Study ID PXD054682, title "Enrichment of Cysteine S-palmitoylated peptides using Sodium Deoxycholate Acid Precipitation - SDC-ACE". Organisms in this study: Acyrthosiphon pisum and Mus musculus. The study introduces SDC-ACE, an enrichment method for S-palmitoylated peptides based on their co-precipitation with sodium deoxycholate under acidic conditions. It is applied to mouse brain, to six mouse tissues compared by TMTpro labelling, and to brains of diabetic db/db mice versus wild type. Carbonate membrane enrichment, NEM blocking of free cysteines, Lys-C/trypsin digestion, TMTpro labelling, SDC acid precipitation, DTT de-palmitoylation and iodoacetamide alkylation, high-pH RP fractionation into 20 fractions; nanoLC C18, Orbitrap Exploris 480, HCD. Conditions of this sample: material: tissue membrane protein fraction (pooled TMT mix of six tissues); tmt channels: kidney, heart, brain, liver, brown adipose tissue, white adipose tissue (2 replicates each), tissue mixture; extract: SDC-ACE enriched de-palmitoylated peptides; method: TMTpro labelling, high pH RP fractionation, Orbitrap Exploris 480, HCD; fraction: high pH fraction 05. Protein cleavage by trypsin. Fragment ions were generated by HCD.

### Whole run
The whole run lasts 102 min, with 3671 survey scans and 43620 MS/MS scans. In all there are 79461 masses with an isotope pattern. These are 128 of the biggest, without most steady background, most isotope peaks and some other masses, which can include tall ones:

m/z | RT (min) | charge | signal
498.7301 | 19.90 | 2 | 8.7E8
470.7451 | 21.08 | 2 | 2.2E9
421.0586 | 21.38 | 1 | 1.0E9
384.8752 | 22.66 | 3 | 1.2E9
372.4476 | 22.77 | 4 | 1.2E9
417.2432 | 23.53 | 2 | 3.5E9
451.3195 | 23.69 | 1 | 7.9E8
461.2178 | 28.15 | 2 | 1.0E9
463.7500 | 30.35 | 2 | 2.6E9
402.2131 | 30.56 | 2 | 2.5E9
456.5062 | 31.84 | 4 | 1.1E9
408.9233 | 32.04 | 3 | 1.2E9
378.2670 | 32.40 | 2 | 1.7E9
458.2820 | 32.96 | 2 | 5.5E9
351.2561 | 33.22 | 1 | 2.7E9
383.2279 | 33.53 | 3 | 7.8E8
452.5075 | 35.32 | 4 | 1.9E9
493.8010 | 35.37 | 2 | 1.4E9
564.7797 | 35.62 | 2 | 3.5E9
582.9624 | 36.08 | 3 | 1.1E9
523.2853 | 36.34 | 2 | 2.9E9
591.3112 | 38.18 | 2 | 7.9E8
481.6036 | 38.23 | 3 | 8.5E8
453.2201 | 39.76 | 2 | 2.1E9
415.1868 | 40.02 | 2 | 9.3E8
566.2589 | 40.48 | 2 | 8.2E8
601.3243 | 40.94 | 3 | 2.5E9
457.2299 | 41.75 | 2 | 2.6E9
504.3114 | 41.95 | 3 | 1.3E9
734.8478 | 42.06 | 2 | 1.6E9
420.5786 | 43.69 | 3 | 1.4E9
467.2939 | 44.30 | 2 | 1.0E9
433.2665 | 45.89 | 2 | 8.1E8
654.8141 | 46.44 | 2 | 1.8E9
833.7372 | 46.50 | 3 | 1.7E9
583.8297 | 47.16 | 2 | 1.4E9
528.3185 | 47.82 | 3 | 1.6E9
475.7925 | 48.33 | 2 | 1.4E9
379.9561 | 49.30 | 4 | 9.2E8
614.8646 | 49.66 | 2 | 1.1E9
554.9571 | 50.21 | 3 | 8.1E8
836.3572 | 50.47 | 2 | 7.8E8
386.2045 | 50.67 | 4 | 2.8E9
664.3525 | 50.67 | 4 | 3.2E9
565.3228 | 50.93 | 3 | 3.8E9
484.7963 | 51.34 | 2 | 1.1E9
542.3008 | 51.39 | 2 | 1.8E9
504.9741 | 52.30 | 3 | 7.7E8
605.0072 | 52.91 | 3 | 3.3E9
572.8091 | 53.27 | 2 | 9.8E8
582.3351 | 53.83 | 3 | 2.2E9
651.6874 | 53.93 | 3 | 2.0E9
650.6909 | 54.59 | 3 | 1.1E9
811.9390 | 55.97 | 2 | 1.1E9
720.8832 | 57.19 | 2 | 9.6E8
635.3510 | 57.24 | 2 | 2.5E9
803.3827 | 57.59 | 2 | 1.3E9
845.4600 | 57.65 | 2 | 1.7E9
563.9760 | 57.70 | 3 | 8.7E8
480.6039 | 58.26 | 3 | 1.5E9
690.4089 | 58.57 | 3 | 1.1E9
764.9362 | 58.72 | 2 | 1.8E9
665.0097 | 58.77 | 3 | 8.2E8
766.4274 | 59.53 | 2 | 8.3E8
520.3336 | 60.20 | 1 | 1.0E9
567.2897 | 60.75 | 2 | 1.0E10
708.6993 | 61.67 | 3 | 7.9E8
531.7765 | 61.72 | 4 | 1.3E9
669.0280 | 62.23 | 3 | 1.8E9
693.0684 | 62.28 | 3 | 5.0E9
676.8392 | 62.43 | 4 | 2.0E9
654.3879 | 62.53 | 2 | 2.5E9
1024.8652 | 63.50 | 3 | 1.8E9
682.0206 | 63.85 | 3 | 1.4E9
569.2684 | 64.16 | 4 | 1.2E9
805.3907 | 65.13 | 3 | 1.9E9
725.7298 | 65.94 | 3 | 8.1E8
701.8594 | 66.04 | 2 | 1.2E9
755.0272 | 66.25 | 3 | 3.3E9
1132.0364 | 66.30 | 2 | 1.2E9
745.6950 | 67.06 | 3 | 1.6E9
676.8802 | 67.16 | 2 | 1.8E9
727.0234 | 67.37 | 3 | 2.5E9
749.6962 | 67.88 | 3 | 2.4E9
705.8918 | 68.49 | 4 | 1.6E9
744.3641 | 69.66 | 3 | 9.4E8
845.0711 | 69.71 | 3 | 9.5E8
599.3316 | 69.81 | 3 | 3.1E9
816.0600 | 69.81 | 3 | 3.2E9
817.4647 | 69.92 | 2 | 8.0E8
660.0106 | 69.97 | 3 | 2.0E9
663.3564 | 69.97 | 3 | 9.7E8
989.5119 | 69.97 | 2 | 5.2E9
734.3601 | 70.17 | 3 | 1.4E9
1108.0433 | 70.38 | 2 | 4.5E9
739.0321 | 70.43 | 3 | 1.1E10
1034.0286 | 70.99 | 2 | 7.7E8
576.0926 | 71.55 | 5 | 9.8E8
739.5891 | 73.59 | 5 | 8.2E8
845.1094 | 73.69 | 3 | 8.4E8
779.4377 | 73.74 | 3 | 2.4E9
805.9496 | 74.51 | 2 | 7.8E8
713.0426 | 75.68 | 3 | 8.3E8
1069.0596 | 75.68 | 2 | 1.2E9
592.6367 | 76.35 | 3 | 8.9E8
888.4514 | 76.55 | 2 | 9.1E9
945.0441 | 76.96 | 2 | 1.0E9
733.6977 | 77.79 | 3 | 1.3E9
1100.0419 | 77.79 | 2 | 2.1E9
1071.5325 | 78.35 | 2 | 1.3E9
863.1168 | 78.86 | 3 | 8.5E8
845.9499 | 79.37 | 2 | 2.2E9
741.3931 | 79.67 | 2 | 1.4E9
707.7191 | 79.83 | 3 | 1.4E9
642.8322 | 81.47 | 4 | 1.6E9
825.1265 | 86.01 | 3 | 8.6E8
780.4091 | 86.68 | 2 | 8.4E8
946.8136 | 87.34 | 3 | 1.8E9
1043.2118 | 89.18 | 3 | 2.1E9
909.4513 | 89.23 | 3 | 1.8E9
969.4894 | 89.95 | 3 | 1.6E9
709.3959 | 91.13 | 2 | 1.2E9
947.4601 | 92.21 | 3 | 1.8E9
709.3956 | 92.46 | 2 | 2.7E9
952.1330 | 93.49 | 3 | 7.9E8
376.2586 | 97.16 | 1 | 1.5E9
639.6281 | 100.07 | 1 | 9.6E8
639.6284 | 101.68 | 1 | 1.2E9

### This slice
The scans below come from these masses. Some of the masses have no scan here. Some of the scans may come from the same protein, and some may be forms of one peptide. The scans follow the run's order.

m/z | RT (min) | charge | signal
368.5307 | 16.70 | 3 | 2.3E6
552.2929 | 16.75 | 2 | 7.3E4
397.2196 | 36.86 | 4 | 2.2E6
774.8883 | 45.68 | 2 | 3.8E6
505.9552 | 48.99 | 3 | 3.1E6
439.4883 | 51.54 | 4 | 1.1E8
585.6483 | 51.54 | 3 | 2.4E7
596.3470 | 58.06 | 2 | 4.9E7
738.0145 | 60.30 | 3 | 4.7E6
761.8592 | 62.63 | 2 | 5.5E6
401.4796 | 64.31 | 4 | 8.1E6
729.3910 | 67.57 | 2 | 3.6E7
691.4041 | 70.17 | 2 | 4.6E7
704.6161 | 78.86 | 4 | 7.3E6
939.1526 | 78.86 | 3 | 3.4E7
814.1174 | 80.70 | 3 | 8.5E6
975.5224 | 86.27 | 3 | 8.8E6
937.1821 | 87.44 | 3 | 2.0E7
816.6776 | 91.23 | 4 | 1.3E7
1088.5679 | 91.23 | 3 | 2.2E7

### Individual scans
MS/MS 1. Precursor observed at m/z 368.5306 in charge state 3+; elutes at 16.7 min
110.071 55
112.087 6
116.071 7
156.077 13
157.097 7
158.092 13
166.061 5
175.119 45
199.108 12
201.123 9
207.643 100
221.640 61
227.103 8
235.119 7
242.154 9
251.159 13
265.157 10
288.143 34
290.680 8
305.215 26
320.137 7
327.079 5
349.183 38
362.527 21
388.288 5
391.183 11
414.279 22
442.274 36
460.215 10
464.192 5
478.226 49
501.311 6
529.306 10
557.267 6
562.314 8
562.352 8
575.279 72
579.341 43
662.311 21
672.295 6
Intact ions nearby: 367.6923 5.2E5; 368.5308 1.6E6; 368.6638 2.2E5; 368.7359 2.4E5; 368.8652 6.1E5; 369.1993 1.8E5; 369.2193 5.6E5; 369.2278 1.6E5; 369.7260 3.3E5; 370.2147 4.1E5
Best candidate: [TMTpro]-HSPESSR
Posterior probability: 0.99
Interpreted peaks:
mz,ion
575.28,y5+
221.64,b1++
110.07,imm(H)
478.23,y4+
175.12,y1+
349.18,y3+
442.27,b1+
288.14,y5++
305.22,intact tag
414.28,a1+
662.31,y6+
362.53,parent-H2O+++
158.09,y1-NH3+
199.11,PE-CO internal
460.22,y4-H2O+
529.31,b2+
265.16,b2++
227.10,PE internal
501.31,a2+
112.09,imm(R-NH3)
557.27,y5-H2O+

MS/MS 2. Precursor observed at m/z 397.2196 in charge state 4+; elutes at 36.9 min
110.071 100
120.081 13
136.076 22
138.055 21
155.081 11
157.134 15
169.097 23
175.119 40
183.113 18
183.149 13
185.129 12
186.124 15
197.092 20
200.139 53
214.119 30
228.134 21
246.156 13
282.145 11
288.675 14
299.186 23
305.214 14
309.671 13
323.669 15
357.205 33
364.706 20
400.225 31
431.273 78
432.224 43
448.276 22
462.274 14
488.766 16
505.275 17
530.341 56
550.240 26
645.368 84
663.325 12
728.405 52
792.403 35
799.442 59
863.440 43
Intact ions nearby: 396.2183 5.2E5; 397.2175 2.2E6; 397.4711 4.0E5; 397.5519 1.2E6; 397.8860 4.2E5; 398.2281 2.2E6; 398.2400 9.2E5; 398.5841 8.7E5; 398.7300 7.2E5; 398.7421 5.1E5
Best candidate: [TMTpro]-DRHPLLGSAC[Carbamidomethyl]R
Posterior probability: 0.99
Interpreted peaks:
mz,ion
110.07,imm(H)
175.12,y1+
357.21,b3++
550.24,y5+
305.21,intact tag
462.27,b5++
288.68,b2++
663.33,y6+

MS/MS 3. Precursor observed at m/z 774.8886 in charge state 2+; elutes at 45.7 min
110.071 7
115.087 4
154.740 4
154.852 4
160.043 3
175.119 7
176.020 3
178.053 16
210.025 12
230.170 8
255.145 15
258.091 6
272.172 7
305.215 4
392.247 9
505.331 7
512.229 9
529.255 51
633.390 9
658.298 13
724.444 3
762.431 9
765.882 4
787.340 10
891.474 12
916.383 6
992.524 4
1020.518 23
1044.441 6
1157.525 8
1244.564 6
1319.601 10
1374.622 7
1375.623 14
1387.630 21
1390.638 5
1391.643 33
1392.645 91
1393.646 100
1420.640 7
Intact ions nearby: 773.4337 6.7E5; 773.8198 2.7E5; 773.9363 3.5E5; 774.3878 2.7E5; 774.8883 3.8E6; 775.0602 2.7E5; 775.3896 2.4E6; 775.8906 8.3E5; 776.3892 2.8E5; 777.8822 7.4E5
Best candidate: [TMTpro]-SLQEEEPC[Carbamidomethyl]PR
Posterior probability: 0.99
Interpreted peaks:
mz,ion
529.26,y4+
1020.52,b6+
255.15,y2-NH3+
658.30,y5+
891.47,b5+
787.34,y6+
633.39,b3+
392.25,b1+
762.43,b4+
512.23,y4-NH3+
1157.53,y9+
175.12,y1+
272.17,y2+
505.33,b2+
916.38,y7+
1044.44,y8+
305.22,intact tag
765.88,parent-H2O++
992.52,a6+

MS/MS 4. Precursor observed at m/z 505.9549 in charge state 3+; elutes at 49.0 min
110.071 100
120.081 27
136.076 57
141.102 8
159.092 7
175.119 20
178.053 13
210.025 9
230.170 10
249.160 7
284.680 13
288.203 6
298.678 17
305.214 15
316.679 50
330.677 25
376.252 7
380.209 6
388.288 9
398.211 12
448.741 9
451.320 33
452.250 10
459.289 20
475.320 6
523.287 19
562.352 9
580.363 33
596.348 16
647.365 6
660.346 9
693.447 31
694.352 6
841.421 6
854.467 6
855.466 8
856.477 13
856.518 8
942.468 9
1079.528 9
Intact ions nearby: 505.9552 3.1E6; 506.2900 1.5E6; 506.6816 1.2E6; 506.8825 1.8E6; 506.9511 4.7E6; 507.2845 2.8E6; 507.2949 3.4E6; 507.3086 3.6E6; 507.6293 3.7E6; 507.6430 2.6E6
Best candidate: [TMTpro]-M[Oxidation]AHYLEK[TMTpro]
Posterior probability: 0.99
Interpreted peaks:
mz,ion
110.07,imm(H)
136.08,imm(Y)
451.32,y1+
580.36,y2+
693.45,y3+
330.68,b3++
459.29,b2-CH4SO+
523.29,b2+
596.35,b3-CH4SO+
305.21,intact tag
452.25,b1+
660.35,b3+
562.35,y2-H2O+
856.52,y4+

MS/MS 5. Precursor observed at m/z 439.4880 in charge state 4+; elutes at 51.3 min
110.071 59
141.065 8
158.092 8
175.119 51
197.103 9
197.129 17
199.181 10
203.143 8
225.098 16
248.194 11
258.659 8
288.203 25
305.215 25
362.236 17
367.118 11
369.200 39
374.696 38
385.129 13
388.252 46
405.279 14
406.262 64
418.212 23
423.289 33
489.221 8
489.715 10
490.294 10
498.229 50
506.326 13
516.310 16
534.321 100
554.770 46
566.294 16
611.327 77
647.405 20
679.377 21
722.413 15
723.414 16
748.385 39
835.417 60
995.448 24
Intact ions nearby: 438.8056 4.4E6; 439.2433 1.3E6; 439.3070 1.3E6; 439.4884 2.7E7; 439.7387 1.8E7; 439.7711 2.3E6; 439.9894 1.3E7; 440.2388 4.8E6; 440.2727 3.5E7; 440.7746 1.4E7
Best candidate: [TMTpro]-TQILC[Carbamidomethyl]SHLEGHR
Posterior probability: 0.99
Interpreted peaks:
mz,ion
534.32,b2+
611.33,y5+
406.26,b1+
835.42,y7+
110.07,imm(H)
175.12,y1+
498.23,y8++
554.77,y9++
748.39,y6+
369.20,y3+
374.70,y6++
305.22,intact tag
995.45,y8+
418.21,y7++
647.41,b3+
516.31,b2-H2O+
225.10,SH internal
385.13,C[Carbamidomethyl]SH internal
506.33,a2+
367.12,C[Carbamidomethyl]SH-H2O internal
489.72,y8-NH3++
197.10,SH-CO internal
158.09,y1-NH3+
489.22,y8-H2O++

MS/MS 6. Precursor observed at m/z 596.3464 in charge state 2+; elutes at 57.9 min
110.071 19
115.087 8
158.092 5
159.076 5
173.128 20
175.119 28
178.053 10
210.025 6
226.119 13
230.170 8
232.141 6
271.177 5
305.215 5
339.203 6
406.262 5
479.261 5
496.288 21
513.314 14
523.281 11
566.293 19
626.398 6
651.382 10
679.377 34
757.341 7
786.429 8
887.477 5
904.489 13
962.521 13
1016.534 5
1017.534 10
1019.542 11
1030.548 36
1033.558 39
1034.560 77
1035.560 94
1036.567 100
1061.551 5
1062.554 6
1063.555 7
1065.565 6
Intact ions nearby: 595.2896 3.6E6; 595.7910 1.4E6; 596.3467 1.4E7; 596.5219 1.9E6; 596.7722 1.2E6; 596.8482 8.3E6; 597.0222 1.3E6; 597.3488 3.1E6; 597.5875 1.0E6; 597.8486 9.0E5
Best candidate: [TMTpro]-TC[Carbamidomethyl]LPQIR
Posterior probability: 0.99
Interpreted peaks:
mz,ion
679.38,b3+
175.12,y1+
496.29,y4-NH3+
566.29,b2+
513.31,y4+
904.49,b5+
651.38,a3+
786.43,y6+
626.40,y5+
339.20,LPQ internal
305.22,intact tag
406.26,b1+
271.18,y2-NH3+
158.09,y1-NH3+

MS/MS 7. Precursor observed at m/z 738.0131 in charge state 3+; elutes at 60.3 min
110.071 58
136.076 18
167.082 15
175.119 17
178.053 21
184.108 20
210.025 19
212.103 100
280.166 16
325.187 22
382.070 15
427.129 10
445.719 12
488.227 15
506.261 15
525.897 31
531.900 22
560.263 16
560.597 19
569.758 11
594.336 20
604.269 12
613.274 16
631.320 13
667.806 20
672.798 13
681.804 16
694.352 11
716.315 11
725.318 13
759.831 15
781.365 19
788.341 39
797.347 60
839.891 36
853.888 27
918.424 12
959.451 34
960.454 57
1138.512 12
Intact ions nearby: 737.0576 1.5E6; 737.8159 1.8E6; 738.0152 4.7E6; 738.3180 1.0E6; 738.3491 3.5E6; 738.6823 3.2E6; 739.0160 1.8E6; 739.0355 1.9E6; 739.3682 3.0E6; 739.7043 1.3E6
Best candidate: [TMTpro]-MAC[Carbamidomethyl]GGHGYSHSSGIPNIY
Posterior probability: 0.99
Interpreted peaks:
mz,ion
212.10,PN internal
797.35,b13++
110.07,imm(H)
788.34,b13-H2O++
853.89,b14++
325.19,IPN internal
184.11,PN-CO internal
781.37,b5+
136.08,imm(Y)
681.80,b10++
613.27,b9++
488.23,b7++
759.83,b12-H2O++
506.26,y4+
725.32,b11++
672.80,b10-H2O++
604.27,b9-H2O++
918.42,b6+
1138.51,b8+
716.32,b11-H2O++
569.76,b8++

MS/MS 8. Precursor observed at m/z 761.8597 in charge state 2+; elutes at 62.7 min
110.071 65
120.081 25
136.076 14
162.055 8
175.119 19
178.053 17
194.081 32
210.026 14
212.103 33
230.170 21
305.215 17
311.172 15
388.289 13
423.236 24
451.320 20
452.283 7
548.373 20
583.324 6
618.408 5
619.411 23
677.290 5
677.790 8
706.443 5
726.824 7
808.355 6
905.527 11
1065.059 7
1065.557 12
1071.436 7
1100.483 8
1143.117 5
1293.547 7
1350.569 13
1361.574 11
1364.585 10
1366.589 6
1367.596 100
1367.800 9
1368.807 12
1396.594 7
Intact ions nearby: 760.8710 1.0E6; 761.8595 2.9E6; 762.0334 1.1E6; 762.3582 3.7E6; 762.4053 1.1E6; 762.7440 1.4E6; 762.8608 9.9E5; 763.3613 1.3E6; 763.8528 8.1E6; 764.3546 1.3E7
Best candidate: [TMTpro]-FMC[Carbamidomethyl]QGGDFTR
Posterior probability: 0.60
Interpreted peaks:
mz,ion
120.08,imm(F)
423.24,y3+
175.12,y1+
305.22,intact tag
1100.48,b7+
1071.44,y9+
452.28,b1+
583.32,b2+

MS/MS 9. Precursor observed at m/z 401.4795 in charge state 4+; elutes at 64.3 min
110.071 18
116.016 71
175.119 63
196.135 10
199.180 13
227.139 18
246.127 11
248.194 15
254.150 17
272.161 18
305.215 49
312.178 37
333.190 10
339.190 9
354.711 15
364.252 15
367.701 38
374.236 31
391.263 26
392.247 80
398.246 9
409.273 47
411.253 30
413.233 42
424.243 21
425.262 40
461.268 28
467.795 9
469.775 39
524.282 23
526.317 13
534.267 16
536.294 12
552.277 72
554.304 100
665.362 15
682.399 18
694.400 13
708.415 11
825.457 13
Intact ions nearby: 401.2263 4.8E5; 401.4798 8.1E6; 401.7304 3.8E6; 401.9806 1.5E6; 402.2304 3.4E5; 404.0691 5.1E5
Best candidate: [TMTpro]-QFESLPATHIR
Posterior probability: 0.70
Interpreted peaks:
mz,ion
175.12,y1+
305.22,intact tag
425.26,y3+
110.07,imm(H)
526.32,y4+
694.40,y6+
339.19,y6-NH3++

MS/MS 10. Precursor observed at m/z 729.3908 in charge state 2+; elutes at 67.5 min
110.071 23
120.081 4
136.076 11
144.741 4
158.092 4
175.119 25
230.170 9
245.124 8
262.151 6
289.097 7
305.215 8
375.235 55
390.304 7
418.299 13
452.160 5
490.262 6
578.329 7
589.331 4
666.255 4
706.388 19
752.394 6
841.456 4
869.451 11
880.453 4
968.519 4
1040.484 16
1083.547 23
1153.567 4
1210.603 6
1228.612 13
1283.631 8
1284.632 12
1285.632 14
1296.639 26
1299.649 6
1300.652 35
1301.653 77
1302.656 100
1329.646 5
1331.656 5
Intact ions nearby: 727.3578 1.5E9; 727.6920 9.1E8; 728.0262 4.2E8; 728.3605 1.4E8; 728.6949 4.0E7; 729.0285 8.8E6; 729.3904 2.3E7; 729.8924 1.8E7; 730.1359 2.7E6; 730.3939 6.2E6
Best candidate: [TMTpro]-LC[Carbamidomethyl]QYVDISR
Posterior probability: 0.99
Interpreted peaks:
mz,ion
375.24,y3+
175.12,y1+
1083.55,b6+
706.39,b3+
1040.48,y8+
418.30,b1+
869.45,b4+
136.08,imm(Y)
245.12,y2-NH3+
305.22,intact tag
578.33,b2+
390.30,a1+
752.39,y6+
262.15,y2+
490.26,y4+
452.16,C[Carbamidomethyl]QY internal
880.45,y7+
158.09,y1-NH3+
968.52,b5+
841.46,a4+
589.33,y5+

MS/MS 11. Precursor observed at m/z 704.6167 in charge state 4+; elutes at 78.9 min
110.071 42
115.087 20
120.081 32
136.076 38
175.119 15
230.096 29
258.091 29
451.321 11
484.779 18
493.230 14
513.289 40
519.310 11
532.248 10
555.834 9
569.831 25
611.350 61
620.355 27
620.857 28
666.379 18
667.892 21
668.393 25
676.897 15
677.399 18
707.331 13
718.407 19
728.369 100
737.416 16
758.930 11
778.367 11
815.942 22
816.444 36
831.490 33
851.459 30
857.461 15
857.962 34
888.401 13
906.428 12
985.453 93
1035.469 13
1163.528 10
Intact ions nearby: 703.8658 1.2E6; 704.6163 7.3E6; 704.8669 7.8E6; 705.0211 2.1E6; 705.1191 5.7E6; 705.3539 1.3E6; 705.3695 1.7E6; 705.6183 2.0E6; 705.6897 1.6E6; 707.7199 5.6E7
Best candidate: [TMTpro]-VEANLHGLTLYDTVPC[Carbamidomethyl]PVNNER
Posterior probability: 0.99
Interpreted peaks:
mz,ion
728.37,y6+
985.45,y8+
611.35,b9-H2O++
110.07,imm(H)
513.29,b7++
136.08,imm(Y)
816.44,b12++ 13C
831.49,b5+
258.09,PC[Carbamidomethyl] internal
230.10,PC[Carbamidomethyl]-CO internal
620.86,b9++ 13C
620.36,b9++
569.83,b8++
668.39,b10-H2O++ 13C
815.94,b12++
667.89,b10-H2O++
718.41,b4+
484.78,b6++
677.40,b10++ 13C
857.46,b13-H2O++
175.12,y1+
676.90,b10++
493.23,y8++
888.40,y7+
532.25,y4+

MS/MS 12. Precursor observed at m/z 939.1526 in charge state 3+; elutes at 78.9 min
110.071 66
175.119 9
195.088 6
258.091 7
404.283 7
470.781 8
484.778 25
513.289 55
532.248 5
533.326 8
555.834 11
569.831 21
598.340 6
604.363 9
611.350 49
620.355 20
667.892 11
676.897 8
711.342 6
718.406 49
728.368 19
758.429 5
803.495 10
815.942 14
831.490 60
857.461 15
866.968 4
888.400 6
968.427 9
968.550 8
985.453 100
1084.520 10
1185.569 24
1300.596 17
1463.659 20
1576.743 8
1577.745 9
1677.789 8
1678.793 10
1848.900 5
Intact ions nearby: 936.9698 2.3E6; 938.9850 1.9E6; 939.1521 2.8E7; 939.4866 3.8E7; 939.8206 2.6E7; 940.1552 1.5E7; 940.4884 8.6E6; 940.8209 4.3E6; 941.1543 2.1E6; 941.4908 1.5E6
Same neutral mass as scan 11, in a different charge state and at about the same time. Shared peaks include that scan's b9++, b10++, b12++, y1+, y4+, y6+, y7+ and y8+.
Best candidate: [TMTpro]-VEANLHGLTLYDTVPC[Carbamidomethyl]PVNNER
Posterior probability: 0.99
Interpreted peaks:
mz,ion
985.45,y8+
110.07,imm(H)
831.49,b5+
513.29,b7++
718.41,b4+
611.35,b9-H2O++
484.78,b6++
1185.57,y10+
569.83,b8++
1463.66,y12+
620.36,b9++
728.37,y6+
1300.60,y11+
857.46,b13-H2O++
815.94,b12++
667.89,b10-H2O++
803.50,a5+
1084.52,y9+
1678.79,y14+ 13C
968.43,y8-NH3+
1577.75,y13+ 13C
175.12,y1+
604.36,b3+
1677.79,y14+
1576.74,y13+
968.55,b6+
676.90,b10++
533.33,b2+
258.09,PC[Carbamidomethyl] internal
404.28,b1+
195.09,HG internal
711.34,y6-NH3+
888.40,y7+
758.43,b11++
532.25,y4+

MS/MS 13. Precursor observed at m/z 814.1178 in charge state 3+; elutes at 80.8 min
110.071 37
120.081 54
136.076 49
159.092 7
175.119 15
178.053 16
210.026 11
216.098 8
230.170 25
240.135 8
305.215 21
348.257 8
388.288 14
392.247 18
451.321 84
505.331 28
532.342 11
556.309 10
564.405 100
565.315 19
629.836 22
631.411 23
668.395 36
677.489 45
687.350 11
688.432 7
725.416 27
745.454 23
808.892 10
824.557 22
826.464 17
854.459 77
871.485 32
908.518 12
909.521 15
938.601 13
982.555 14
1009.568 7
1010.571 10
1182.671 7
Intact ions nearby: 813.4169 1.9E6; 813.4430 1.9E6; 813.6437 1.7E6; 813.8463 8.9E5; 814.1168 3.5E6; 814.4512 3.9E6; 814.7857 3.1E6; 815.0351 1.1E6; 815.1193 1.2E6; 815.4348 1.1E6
Best candidate: SIYGEK[TMTpro]FEDENFILK[TMTpro]
Posterior probability: 0.99
Interpreted peaks:
mz,ion
564.41,y2+
451.32,y1+
120.08,imm(F)
136.08,imm(Y)
677.49,y3+
824.56,y4+
629.84,b8++
305.22,intact tag
565.32,b7++
982.56,b6+
938.60,y5+
687.35,b9++
1010.57,y11++
556.31,b7-H2O++
808.89,b11++
1182.67,y7+

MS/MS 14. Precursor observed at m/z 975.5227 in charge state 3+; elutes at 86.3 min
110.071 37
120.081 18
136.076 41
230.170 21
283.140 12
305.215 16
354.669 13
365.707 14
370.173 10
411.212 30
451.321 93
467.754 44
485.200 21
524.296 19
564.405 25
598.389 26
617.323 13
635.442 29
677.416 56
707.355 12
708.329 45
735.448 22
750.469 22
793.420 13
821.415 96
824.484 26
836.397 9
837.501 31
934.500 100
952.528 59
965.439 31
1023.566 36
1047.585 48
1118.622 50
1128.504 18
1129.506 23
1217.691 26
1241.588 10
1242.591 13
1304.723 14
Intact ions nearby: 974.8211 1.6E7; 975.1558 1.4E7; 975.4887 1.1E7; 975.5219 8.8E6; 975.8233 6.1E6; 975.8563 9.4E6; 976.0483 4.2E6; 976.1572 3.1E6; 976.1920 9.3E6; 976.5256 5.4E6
Best candidate: [TMTpro]-ENC[Carbamidomethyl]LILAVSPANSDLAN[Deamidated]SDALK[TMTpro]
Posterior probability: 0.99
Interpreted peaks:
mz,ion
934.50,b5+
821.42,b4+
451.32,y1+
952.53,y6+
1118.62,b7+
1047.59,b6+
708.33,b3+
1023.57,y7+
837.50,y5+
635.44,y3+
1217.69,b8+
564.41,y2+
750.47,y4+
485.20,PANSD internal
305.22,intact tag
1304.72,b9+
793.42,a4+
283.14,PAN internal
370.17,SPAN internal

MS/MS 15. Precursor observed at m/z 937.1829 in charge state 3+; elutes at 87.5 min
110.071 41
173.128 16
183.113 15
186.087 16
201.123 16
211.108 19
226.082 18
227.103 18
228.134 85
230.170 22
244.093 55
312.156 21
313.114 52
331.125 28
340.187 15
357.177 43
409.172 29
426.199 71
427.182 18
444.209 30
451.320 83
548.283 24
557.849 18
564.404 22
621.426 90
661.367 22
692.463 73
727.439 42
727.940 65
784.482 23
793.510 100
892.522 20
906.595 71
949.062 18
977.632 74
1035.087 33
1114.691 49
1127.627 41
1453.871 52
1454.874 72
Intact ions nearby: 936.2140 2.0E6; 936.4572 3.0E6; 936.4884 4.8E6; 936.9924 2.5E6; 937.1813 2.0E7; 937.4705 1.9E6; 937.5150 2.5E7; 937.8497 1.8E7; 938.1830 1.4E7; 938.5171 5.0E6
Best candidate: INESIGQGDLSELPELHALTAGLK[TMTpro]
Posterior probability: 0.99
Interpreted peaks:
mz,ion
793.51,y5+
621.43,y3+
228.13,b2+
451.32,y1+
977.63,y7+
692.46,y4+
1454.87,y11+ 13C
426.20,b4-H2O+
906.60,y6+
727.94,y11++ 13C
244.09,NE internal
1453.87,y11+
313.11,NES-H2O internal
1114.69,y8+
357.18,b3+
727.44,y11++
110.07,imm(H)
444.21,b4+
331.13,NES internal
548.28,PELHA internal
564.40,y2+
661.37,PELHAL internal
211.11,b2-NH3+
427.18,b4-NH3+
227.10,PE internal
557.85,y8++
226.08,NE-H2O internal
173.13,SI-CO internal
201.12,SI internal
186.09,GQ internal
183.11,SI-H2O internal
340.19,ELP internal

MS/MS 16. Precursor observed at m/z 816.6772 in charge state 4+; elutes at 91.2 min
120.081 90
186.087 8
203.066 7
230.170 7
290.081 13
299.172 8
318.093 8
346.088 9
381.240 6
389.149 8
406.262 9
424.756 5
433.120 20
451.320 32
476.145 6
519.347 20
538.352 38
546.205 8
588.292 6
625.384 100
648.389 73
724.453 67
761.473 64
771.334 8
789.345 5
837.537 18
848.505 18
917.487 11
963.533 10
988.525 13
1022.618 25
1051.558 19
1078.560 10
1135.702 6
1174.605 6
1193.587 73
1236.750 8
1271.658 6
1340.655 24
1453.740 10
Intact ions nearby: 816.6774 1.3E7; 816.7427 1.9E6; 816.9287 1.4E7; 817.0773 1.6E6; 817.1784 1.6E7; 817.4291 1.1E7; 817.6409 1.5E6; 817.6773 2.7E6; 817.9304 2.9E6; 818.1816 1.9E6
Best candidate: [TMTpro]-TIELSDDDFLGEC[Carbamidomethyl]EVTLGQIVSSK[TMTpro]
Posterior probability: 0.99
Interpreted peaks:
mz,ion
625.38,y3+
120.08,imm(F)
1193.59,b8+
648.39,b3+
724.45,y4+
761.47,b4+
538.35,y2+
451.32,y1+
1022.62,y7+
1340.66,b9+
519.35,b2+
433.12,SDDD internal
837.54,y5+
848.51,b5+
290.08,EC[Carbamidomethyl] internal
963.53,b6+
1078.56,b7+
1453.74,b10+
406.26,b1+
346.09,DDD internal
1236.75,y9+
299.17,LGQ internal
318.09,SDD internal
389.15,C[Carbamidomethyl]EV internal
186.09,GQ internal
203.07,SD internal
1135.70,y8+
476.15,GEC[Carbamidomethyl]E internal

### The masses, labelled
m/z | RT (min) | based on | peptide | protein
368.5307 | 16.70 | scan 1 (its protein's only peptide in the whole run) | [TMTpro]-HSPESSR | Glipr2 (rests on one peptide)
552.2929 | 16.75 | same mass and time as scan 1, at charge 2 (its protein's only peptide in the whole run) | [TMTpro]-HSPESSR | Glipr2 (rests on one peptide)
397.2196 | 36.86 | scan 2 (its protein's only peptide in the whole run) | [TMTpro]-DRHPLLGSAC[Carbamidomethyl]R | Plin5 (rests on one peptide)
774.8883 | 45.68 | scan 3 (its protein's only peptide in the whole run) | [TMTpro]-SLQEEEPC[Carbamidomethyl]PR | Mkln1 (rests on one peptide)
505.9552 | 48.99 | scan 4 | [TMTpro]-M[Oxidation]AHYLEK[TMTpro] | Crat
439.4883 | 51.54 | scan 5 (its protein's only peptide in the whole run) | [TMTpro]-TQILC[Carbamidomethyl]SHLEGHR | Wfs1 (rests on one peptide)
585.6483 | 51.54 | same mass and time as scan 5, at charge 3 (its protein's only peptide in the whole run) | [TMTpro]-TQILC[Carbamidomethyl]SHLEGHR | Wfs1 (rests on one peptide)
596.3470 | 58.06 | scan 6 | [TMTpro]-TC[Carbamidomethyl]LPQIR | Cpne3
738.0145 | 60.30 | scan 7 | [TMTpro]-MAC[Carbamidomethyl]GGHGYSHSSGIPNIY | Acox1
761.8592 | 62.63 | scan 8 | [TMTpro]-FMC[Carbamidomethyl]QGGDFTR (uncertain) | Ppia, if the peptide is right
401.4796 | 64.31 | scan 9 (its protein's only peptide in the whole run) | [TMTpro]-QFESLPATHIR (uncertain) | Mta2, if the peptide is right (rests on one peptide)
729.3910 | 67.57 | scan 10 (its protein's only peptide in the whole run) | [TMTpro]-LC[Carbamidomethyl]QYVDISR | Tbck (rests on one peptide)
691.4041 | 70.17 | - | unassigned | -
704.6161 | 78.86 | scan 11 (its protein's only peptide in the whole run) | [TMTpro]-VEANLHGLTLYDTVPC[Carbamidomethyl]PVNNER | Dram2 (rests on one peptide)
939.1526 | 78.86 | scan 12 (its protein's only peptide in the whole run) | [TMTpro]-VEANLHGLTLYDTVPC[Carbamidomethyl]PVNNER | Dram2 (rests on one peptide)
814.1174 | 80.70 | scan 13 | SIYGEK[TMTpro]FEDENFILK[TMTpro] | Ppia
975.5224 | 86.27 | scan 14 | [TMTpro]-ENC[Carbamidomethyl]LILAVSPANSDLAN[Deamidated]SDALK[TMTpro] | Dnm1
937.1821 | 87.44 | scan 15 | INESIGQGDLSELPELHALTAGLK[TMTpro] | Acox1
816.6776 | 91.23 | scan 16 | [TMTpro]-TIELSDDDFLGEC[Carbamidomethyl]EVTLGQIVSSK[TMTpro] | Cpne3
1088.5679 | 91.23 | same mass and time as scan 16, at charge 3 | [TMTpro]-TIELSDDDFLGEC[Carbamidomethyl]EVTLGQIVSSK[TMTpro] | Cpne3

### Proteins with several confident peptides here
- Scans 6 and 16: 2 peptides of Copine-3 (Cpne3, Q8BT60). These scans cover residues 86-109 and 384-390 of its 533 residues.
- Scans 7 and 15: 2 peptides of Peroxisomal acyl-coenzyme A oxidase 1 (Acox1, Q9R0H0). These scans cover residues 355-378 and 394-411 of its 661 residues.